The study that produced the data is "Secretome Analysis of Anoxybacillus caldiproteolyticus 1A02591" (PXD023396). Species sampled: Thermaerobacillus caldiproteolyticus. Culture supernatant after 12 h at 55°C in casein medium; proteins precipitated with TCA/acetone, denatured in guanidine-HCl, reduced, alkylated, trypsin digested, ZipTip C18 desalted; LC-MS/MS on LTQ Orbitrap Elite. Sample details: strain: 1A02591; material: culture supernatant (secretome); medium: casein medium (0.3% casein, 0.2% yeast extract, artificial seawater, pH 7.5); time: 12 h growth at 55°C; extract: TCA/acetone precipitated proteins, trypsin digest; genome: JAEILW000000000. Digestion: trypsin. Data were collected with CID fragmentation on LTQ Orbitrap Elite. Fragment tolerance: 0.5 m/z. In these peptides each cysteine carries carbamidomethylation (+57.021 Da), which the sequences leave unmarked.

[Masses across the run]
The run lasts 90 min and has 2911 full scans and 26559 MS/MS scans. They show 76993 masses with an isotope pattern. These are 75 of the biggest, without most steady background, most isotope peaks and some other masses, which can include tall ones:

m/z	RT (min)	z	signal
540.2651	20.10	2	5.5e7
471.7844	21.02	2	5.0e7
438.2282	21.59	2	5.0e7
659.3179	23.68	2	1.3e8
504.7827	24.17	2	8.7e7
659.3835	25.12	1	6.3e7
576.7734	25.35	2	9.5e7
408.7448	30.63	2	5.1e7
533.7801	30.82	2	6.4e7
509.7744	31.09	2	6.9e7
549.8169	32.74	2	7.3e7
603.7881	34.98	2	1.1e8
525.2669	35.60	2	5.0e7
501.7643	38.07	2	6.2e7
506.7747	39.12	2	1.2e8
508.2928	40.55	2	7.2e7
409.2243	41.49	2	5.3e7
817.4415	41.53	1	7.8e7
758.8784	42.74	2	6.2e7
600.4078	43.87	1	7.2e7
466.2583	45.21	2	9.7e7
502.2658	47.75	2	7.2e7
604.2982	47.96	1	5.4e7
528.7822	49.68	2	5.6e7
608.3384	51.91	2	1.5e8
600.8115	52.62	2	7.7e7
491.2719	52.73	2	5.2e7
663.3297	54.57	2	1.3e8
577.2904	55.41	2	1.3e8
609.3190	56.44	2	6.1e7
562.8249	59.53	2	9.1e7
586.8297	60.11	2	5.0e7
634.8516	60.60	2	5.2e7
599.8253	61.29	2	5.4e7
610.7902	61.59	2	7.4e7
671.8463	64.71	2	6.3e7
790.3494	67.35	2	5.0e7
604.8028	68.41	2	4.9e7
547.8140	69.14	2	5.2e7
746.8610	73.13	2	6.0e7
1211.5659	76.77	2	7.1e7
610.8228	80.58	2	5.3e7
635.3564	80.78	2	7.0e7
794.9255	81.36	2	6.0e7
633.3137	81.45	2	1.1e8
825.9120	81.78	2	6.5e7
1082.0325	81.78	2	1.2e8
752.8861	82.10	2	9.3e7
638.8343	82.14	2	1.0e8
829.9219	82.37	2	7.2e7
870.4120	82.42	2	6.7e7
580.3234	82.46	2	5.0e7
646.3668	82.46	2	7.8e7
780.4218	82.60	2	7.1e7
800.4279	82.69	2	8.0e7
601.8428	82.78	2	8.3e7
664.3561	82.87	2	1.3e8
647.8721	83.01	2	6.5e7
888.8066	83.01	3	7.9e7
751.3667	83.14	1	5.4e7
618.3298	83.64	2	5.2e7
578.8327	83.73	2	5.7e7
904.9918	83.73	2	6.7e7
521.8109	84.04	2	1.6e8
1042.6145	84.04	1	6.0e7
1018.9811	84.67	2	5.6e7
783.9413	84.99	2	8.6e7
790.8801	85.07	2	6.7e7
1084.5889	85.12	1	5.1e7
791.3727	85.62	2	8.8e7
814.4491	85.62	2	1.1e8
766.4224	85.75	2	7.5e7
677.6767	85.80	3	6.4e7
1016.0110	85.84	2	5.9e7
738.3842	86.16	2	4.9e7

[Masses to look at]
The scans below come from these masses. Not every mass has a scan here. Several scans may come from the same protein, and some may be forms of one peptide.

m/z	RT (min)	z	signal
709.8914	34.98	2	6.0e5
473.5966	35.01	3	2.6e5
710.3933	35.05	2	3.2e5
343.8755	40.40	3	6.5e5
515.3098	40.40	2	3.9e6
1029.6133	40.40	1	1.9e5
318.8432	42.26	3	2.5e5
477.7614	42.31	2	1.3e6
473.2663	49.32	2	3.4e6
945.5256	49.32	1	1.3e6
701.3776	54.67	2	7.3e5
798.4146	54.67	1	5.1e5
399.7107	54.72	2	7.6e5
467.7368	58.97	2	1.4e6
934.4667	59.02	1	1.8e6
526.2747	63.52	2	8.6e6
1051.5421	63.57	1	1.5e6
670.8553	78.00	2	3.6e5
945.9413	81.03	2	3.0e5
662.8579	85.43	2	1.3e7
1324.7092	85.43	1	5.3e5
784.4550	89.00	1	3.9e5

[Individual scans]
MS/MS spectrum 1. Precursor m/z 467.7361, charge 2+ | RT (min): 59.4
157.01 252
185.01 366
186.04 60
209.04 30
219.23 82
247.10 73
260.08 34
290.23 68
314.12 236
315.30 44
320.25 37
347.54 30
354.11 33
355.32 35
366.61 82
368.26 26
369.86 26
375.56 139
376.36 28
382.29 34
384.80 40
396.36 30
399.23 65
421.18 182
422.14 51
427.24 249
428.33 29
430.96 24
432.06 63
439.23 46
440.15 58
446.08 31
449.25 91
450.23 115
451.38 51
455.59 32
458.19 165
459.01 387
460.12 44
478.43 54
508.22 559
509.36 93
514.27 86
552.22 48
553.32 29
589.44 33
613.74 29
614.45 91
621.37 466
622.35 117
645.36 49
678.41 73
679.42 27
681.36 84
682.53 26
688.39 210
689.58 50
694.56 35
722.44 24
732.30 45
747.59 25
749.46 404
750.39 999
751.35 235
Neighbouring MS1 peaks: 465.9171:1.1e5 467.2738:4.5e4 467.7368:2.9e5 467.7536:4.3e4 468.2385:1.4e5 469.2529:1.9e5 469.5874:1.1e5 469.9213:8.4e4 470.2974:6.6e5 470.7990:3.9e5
Peaks accounted for:
290.23,y2
421.18,y3
508.22,y4
621.37,y5
750.39,y6
185.01,b2
314.12,b3
427.24,b4
514.27,b5
645.36,b6
399.23,a4
157.01,y1-H2O or a2
459.01,p-H2O(2+)
422.14,y3 13C
428.33,b4 13C
509.36,y4 13C
622.35,y5 13C
751.35,y6 13C
Candidates:
#1 ALELSMDR | 99%

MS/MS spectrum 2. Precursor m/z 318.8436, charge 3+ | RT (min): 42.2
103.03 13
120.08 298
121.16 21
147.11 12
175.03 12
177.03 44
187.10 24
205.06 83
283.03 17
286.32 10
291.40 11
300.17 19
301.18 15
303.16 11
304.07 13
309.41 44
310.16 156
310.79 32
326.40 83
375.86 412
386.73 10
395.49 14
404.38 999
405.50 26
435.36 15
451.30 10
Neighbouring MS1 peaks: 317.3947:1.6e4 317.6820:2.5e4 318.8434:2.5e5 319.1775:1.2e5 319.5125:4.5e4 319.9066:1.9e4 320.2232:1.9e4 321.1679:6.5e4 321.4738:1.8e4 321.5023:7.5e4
Peaks accounted for:
326.40,y5(2+)
375.86,y6(2+)
404.38,y7(2+)
205.06,b2
177.03,a2
120.08,imm F
Candidates:
#1 FGVSNFKR | 99%

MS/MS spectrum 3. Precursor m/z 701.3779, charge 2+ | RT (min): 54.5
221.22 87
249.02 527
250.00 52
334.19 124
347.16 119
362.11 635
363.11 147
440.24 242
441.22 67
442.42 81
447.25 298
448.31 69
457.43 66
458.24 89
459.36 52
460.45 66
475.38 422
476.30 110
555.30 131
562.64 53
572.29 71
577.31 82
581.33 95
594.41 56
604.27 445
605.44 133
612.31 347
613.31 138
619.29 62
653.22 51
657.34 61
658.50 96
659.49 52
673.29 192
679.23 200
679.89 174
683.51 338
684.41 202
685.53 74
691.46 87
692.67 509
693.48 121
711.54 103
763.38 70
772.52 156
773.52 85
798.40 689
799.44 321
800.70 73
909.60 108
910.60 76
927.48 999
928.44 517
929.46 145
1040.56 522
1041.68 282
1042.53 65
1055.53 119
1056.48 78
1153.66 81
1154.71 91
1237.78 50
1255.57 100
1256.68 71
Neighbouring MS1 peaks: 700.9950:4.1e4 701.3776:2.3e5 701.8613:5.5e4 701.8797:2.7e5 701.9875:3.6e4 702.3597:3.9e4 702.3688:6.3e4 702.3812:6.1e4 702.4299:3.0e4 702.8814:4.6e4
Peaks accounted for:
347.16,y3
612.31,y5
711.54,y6
798.40,y7
927.48,y8
1040.56,y9
1153.66,y10
577.31,y10(2+)
249.02,b2
362.11,b3
604.27,b5
691.46,b6
1055.53,b9
1255.57,b11
594.41,y5-H2O
673.29,b6-H2O
221.22,a2
334.19,a3
447.25,a4
458.24,b4-NH3 or y4-NH3
475.38,y4 or b4
692.67,p-H2O(2+)
363.11,b3 13C
605.44,b5 13C
613.31,y5 13C
799.44,y7 13C
928.44,y8 13C
1041.68,y9 13C
1056.48,b9 13C
1256.68,b11 13C
Candidates:
#1 [-17.0265]-QHIIESVHQSLK | 99%

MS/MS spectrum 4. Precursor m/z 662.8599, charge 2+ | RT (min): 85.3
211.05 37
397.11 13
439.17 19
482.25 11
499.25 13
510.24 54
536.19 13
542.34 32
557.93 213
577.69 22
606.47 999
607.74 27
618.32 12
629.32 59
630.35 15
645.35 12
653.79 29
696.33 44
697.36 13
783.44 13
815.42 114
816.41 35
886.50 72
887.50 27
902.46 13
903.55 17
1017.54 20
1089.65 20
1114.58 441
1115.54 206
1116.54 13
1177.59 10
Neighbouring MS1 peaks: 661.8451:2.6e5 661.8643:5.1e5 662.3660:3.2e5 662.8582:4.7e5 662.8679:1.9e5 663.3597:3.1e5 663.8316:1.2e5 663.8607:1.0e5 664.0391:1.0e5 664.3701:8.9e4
Peaks accounted for:
542.34,y6
629.32,y7
815.42,y8
886.50,y9
1114.58,y11
557.93,y11(2+)
606.47,y12(2+)
211.05,b2
510.24,b5
696.33,b6
783.44,b7
653.79,p-H2O(2+)
630.35,y7 13C
697.36,b6 13C
816.41,y8 13C
887.50,y9 13C
1115.54,y11 13C
Candidates:
#1 IPPMAWSPLAGGK | 99%

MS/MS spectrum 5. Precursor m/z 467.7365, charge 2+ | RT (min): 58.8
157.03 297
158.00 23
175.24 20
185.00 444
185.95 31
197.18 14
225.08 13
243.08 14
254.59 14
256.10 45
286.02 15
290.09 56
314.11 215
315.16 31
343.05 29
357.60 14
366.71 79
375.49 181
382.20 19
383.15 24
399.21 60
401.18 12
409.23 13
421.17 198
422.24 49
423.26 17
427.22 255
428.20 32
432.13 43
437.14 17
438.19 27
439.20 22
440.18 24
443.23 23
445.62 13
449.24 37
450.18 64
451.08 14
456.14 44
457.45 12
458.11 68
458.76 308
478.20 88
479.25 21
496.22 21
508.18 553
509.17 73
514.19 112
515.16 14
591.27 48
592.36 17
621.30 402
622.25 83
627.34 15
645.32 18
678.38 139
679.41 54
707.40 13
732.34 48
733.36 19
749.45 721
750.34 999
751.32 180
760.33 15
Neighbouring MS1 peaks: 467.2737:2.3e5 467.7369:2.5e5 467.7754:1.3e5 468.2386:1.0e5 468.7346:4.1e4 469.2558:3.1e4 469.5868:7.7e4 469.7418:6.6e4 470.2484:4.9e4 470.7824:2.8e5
Same precursor as scan 1. Shared peaks include scan 1's b3, b4, b5, y2, y3, y4, y5 and y6.
Peaks accounted for:
290.09,y2
421.17,y3
508.18,y4
621.30,y5
750.34,y6
375.49,y6(2+)
185.00,b2
314.11,b3
427.22,b4
514.19,b5
496.22,b5-H2O
399.21,a4
157.03,y1-H2O or a2
458.76,p-H2O(2+)
422.24,y3 13C
428.20,b4 13C
509.17,y4 13C
515.16,b5 13C
622.25,y5 13C
751.32,y6 13C
Candidates:
#1 ALELSMDR | 99%

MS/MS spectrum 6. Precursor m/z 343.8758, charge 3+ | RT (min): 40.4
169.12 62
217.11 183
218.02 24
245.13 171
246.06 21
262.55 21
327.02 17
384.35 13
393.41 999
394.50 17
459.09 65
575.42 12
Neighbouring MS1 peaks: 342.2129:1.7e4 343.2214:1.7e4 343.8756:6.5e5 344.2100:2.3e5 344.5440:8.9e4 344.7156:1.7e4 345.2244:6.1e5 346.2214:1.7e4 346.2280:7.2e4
Peaks accounted for:
575.42,y6
393.41,y8(2+)
262.55,y8(3+)
245.13,b2
217.11,a2
Candidates:
#1 IMPIVGSGKK | 90%

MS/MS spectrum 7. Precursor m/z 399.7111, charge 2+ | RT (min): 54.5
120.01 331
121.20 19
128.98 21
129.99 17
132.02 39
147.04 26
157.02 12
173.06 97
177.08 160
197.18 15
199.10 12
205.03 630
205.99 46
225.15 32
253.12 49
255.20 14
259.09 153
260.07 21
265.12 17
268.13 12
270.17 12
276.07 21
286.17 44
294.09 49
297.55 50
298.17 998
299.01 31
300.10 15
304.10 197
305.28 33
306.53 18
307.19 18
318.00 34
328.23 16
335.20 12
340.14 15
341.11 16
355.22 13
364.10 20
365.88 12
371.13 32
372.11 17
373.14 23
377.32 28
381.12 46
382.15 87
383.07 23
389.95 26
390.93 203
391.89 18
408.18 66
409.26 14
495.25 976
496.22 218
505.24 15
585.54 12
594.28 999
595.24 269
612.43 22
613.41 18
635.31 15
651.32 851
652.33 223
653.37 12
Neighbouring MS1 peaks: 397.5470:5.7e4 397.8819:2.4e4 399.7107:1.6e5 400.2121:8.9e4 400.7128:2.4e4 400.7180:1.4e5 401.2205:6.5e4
Peaks accounted for:
147.04,y1
294.09,y2
408.18,y3
495.25,y4
594.28,y5
651.32,y6
205.03,b2
304.10,b3
128.98,y1-H2O
286.17,b3-H2O
373.14,b4-H2O
177.08,a2
390.93,p-H2O(2+)
409.26,y3 13C
496.22,y4 13C
595.24,y5 13C
Candidates:
#1 FGVSNFK | 99%

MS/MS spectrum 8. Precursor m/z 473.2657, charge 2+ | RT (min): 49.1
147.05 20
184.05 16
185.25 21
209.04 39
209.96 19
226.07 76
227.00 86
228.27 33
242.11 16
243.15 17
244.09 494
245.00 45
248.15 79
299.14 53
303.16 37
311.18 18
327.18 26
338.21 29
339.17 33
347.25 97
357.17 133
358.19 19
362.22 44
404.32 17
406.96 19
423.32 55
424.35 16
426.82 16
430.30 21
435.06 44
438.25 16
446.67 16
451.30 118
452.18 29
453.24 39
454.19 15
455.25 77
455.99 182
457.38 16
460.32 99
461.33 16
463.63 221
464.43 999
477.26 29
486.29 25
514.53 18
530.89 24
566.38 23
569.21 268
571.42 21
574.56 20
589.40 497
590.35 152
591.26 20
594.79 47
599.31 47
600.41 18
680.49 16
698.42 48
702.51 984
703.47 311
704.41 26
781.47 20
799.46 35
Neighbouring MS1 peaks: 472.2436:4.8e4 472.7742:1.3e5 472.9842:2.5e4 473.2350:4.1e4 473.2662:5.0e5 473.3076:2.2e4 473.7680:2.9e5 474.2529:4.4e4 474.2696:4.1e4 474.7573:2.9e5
Peaks accounted for:
147.05,y1
248.15,y2
347.25,y3
460.32,y4
589.40,y5
702.51,y6
244.09,b2
357.17,b3
486.29,b4
599.31,b5
698.42,b6
799.46,b7
226.07,b2-H2O
227.00,b2-NH3
339.17,b3-H2O
464.43,p-H2O(2+)
358.19,b3 13C
461.33,y4 13C
590.35,y5 13C
600.41,b5 13C
703.47,y6 13C
Candidates:
#1 DQIEIVTK | 99%

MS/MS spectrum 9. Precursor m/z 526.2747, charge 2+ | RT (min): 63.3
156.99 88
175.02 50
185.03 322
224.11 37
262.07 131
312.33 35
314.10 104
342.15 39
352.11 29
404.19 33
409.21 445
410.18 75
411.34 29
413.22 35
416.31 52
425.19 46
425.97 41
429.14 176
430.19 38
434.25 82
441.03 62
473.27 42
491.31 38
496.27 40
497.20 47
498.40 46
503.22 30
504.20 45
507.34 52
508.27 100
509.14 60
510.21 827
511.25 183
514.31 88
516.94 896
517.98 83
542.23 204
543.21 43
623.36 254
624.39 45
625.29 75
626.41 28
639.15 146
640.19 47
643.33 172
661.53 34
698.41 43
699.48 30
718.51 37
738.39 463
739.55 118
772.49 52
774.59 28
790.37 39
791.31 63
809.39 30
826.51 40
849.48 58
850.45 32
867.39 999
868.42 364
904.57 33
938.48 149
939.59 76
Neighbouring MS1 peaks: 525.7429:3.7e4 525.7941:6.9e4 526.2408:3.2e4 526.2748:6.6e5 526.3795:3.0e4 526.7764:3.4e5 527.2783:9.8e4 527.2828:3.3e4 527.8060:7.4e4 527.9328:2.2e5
Peaks accounted for:
175.02,y1
262.07,y2
409.21,y3
510.21,y4
623.36,y5
738.39,y6
867.39,y7
434.25,y7(2+)
938.48,y8
185.03,b2
314.10,b3
429.14,b4
542.23,b5
643.33,b6
790.37,b7
625.29,b6-H2O
156.99,y1-H2O or a2
516.94,p-H2O(2+)
410.18,y3 13C
430.19,b4 13C
511.25,y4 13C
543.21,b5 13C
624.39,y5 13C
626.41,b6-H2O 13C
739.55,y6 13C
868.42,y7 13C
939.59,y8 13C
Candidates:
#1 LAEDLTFSR | 99%

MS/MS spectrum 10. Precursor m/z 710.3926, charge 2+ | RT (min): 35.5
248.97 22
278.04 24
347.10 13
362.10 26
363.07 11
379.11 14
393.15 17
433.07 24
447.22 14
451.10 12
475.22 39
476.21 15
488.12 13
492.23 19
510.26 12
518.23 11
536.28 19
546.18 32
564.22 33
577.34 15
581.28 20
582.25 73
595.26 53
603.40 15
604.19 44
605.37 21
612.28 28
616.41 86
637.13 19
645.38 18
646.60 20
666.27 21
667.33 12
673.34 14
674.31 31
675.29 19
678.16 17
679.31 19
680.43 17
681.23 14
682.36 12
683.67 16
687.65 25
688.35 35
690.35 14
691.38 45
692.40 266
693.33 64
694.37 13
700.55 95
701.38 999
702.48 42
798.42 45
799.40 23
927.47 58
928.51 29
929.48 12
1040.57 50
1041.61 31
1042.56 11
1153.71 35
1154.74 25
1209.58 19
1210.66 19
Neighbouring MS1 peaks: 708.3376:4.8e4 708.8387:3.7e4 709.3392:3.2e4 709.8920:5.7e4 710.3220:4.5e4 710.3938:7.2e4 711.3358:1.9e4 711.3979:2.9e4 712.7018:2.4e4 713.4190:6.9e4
Peaks accounted for:
612.28,y5
798.42,y7
1040.57,y9
1153.71,y10
595.26,y5-NH3
248.97,b2-NH3
362.10,b3-NH3
604.19,b5-NH3
691.38,b6-NH3
700.55,p-H2O(2+)
605.37,b5-NH3 13C
799.40,y7 13C
1041.61,y9 13C
1154.74,y10 13C
Candidates:
#1 QHIIESVHQSLK selected as M+1 | 99%

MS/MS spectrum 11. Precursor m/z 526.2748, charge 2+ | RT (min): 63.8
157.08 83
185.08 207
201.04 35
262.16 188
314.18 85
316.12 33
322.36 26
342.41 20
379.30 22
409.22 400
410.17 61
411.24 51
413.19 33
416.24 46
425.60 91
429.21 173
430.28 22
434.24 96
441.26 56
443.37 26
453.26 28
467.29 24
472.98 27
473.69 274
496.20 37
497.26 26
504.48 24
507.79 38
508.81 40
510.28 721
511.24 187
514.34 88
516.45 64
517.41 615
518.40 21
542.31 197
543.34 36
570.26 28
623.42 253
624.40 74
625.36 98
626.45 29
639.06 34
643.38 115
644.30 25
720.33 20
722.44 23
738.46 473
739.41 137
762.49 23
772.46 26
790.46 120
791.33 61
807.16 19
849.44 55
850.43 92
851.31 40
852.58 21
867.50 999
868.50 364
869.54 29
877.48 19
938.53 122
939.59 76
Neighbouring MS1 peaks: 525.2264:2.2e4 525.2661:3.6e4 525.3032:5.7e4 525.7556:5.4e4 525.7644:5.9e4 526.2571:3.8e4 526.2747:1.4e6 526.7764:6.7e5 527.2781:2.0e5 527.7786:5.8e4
Same precursor as scan 9. The peaks in common include that scan's y2, y3, y4, y5, y6, y7, y7(2+) and y8.
Peaks accounted for:
262.16,y2
409.22,y3
510.28,y4
623.42,y5
738.46,y6
867.50,y7
434.24,y7(2+)
938.53,y8
185.08,b2
314.18,b3
429.21,b4
542.31,b5
643.38,b6
790.46,b7
877.48,b8
720.33,y6-H2O
850.43,y7-NH3
625.36,b6-H2O
772.46,b7-H2O
514.34,a5
157.08,a2 or y1-H2O
517.41,p-H2O(2+)
410.17,y3 13C
430.28,b4 13C
511.24,y4 13C
543.34,b5 13C
624.40,y5 13C
626.45,b6-H2O 13C
644.30,b6 13C
739.41,y6 13C
791.33,b7 13C
851.31,y7-NH3 13C
868.50,y7 13C
939.59,y8 13C
Candidates:
#1 LAEDLTFSR | 99%

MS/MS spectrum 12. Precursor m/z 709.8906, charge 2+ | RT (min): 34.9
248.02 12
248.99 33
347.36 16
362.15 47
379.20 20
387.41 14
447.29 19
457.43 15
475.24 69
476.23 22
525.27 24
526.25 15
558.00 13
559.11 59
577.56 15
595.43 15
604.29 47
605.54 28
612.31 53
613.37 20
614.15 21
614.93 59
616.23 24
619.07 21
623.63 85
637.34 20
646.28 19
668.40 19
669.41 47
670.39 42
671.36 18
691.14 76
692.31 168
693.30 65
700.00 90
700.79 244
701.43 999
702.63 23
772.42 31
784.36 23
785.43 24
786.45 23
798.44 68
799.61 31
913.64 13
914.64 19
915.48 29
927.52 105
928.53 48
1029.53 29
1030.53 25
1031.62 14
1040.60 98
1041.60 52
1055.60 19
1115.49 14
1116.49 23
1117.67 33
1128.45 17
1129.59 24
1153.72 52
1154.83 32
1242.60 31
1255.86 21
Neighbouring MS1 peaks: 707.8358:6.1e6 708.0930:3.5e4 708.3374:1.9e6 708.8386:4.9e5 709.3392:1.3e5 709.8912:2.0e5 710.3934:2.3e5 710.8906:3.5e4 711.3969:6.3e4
Relative to scan 3, the neutral mass is about 17.03 Da heavier. The peaks in common include that scan's y5, y7, y8, y9 and y10. Moved by the same mass: scan 3's b3 to 379.20.
Peaks accounted for:
612.31,y5
798.44,y7
927.52,y8
1040.60,y9
1153.72,y10
379.20,b3
362.15,b3-NH3
604.29,b5-NH3
700.79,p-H2O(2+)
613.37,y5 13C
799.61,y7 13C
928.53,y8 13C
1041.60,y9 13C
1154.83,y10 13C
Candidates:
#1 QHIIESVHQSLK | 99%

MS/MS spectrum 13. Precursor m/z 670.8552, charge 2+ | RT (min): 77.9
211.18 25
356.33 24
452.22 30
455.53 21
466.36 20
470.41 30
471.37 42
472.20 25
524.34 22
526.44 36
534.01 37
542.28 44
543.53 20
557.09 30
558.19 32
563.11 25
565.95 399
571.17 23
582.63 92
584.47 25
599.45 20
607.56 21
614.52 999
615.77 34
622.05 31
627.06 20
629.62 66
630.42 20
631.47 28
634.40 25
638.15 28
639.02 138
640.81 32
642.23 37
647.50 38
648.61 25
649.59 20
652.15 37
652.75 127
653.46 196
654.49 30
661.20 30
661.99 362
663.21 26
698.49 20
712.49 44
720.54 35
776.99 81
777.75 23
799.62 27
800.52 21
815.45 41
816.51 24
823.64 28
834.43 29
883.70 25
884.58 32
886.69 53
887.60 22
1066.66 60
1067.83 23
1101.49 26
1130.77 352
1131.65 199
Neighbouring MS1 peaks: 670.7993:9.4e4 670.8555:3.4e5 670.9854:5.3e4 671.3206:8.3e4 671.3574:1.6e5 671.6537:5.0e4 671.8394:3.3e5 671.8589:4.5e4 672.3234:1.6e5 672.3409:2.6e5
Against scan 4, the neutral mass is about 15.99 Da heavier. The peaks in common include that scan's b2, y7, y8 and y9. Moved by the same mass, divided by the ion's charge: that scan's b5 to 526.44, b6 to 712.49, b7 to 799.62, y11 to 1130.77, y11(2+) to 565.95.
Peaks accounted for:
629.62,y7
815.45,y8
886.69,y9
1130.77,y11
565.95,y11(2+)
614.52,y12(2+)
211.18,b2
455.53,b4
526.44,b5
712.49,b6
799.62,b7
661.99,p-H2O(2+)
816.51,y8 13C
887.60,y9 13C
1131.65,y11 13C
Candidates:
#1 IPPM[+15.9949]AWSPLAGGK | 99%

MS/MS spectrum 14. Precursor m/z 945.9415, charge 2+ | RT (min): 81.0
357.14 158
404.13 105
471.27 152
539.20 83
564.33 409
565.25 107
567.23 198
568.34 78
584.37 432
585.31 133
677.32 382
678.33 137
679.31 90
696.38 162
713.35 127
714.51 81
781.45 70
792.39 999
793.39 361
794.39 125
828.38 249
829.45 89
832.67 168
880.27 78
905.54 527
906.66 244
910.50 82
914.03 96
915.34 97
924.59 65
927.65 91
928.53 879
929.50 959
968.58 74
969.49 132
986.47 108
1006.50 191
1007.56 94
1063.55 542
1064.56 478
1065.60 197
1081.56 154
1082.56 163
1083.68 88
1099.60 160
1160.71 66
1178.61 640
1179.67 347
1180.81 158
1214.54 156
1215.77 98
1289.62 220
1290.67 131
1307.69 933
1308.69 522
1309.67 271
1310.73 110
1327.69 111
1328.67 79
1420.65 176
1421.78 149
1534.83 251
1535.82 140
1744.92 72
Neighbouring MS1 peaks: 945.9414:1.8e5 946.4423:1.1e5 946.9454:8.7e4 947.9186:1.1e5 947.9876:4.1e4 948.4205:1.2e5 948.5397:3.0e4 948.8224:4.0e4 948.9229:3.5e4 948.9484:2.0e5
Peaks accounted for:
404.13,y3
564.33,y4
677.32,y5
792.39,y6
905.54,y7
1006.50,y8
1063.55,y9
1178.61,y10
1307.69,y11
1420.65,y12
1534.83,y13
832.67,y14(2+)
357.14,b3
471.27,b4
584.37,b5
713.35,b6
828.38,b7
986.47,b9
1099.60,b10
1214.54,b11
1327.69,b12
1744.92,b15
1160.71,y10-H2O
1289.62,y11-H2O
567.23,b5-NH3
696.38,b6-NH3
968.58,b9-H2O
969.49,b9-NH3
1081.56,b10-H2O
1082.56,b10-NH3
565.25,y4 13C
568.34,b5-NH3 13C
585.31,b5 13C
678.33,y5 13C
793.39,y6 13C
829.45,b7 13C
906.66,y7 13C
1007.56,y8 13C
1083.68,b10-NH3 13C
1179.67,y10 13C
1290.67,y11-H2O 13C
1308.69,y11 13C
1328.67,b12 13C
1421.78,y12 13C
1535.82,y13 13C
Candidates:
#1 NLENIEDGTLDLCQEK | 99%

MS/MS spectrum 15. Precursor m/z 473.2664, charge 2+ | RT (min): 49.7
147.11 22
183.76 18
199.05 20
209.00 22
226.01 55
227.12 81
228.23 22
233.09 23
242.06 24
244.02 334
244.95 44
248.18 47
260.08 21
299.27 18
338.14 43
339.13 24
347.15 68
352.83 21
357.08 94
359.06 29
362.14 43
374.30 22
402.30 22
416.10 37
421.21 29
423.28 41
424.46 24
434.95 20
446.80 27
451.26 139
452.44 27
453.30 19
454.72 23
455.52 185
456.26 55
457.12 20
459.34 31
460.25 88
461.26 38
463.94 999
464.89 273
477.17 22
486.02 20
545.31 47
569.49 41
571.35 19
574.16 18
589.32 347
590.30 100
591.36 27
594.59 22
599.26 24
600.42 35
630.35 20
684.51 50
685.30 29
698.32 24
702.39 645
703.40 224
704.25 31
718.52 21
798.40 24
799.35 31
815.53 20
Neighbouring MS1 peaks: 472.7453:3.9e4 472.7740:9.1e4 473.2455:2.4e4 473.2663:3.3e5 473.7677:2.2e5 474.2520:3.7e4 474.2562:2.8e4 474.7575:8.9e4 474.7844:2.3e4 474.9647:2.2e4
Same precursor as scan 8. Recurring here: that scan's b6, b7, y1, y2, y3, y4, y5 and y6.
Peaks accounted for:
147.11,y1
248.18,y2
347.15,y3
460.25,y4
589.32,y5
702.39,y6
244.02,b2
357.08,b3
599.26,b5
698.32,b6
799.35,b7
226.01,b2-H2O
227.12,b2-NH3
463.94,p-H2O(2+)
590.30,y5 13C
703.40,y6 13C
Candidates:
#1 DQIEIVTK | 99%

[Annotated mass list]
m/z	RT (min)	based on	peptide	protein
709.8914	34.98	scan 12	QHIIESVHQSLK	Putative oxidoreductase (A0A7V9Z8E4)
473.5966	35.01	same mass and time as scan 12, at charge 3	QHIIESVHQSLK	Putative oxidoreductase (A0A7V9Z8E4)
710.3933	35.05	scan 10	QHIIESVHQSLK selected as M+1	Putative oxidoreductase (A0A7V9Z8E4)
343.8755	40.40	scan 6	IMPIVGSGKK	Putative oxidoreductase (A0A7V9Z8E4)
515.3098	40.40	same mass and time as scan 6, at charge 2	IMPIVGSGKK	Putative oxidoreductase (A0A7V9Z8E4)
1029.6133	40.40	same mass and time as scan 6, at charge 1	IMPIVGSGKK	Putative oxidoreductase (A0A7V9Z8E4)
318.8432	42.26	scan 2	FGVSNFKR	Putative oxidoreductase (A0A7V9Z8E4)
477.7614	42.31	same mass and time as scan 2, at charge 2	FGVSNFKR	Putative oxidoreductase (A0A7V9Z8E4)
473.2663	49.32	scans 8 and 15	DQIEIVTK	Putative oxidoreductase (A0A7V9Z8E4)
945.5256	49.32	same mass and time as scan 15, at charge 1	DQIEIVTK	Putative oxidoreductase (A0A7V9Z8E4)
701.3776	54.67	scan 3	[-17.0265]-QHIIESVHQSLK	Putative oxidoreductase (A0A7V9Z8E4)
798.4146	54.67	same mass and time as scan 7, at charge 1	FGVSNFK	Putative oxidoreductase (A0A7V9Z8E4)
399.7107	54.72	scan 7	FGVSNFK	Putative oxidoreductase (A0A7V9Z8E4)
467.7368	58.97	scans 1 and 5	ALELSMDR	Putative oxidoreductase (A0A7V9Z8E4)
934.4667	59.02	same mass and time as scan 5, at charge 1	ALELSMDR	Putative oxidoreductase (A0A7V9Z8E4)
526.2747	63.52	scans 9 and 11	LAEDLTFSR	Putative oxidoreductase (A0A7V9Z8E4)
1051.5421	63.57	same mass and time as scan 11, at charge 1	LAEDLTFSR	Putative oxidoreductase (A0A7V9Z8E4)
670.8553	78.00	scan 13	IPPM[+15.9949]AWSPLAGGK	Putative oxidoreductase (A0A7V9Z8E4)
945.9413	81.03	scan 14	NLENIEDGTLDLCQEK	Putative oxidoreductase (A0A7V9Z8E4)
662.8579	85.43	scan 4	IPPMAWSPLAGGK	Putative oxidoreductase (A0A7V9Z8E4)
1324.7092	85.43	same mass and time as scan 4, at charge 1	IPPMAWSPLAGGK	Putative oxidoreductase (A0A7V9Z8E4)
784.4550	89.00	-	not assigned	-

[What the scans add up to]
- Scans 1, 2, 3, 4, 5, 6, 7, 8, 9, 10, 11, 12, 13, 14 and 15: 9 peptides of Putative oxidoreductase (HNR31_002723, A0A7V9Z8E4, Thermaerobacillus caldiproteolyticus). These scans cover residues 6-14, 74-81, 104-115, 155-162, 187-202, 204-216, 259-268 and 277-284 of its 300 residues.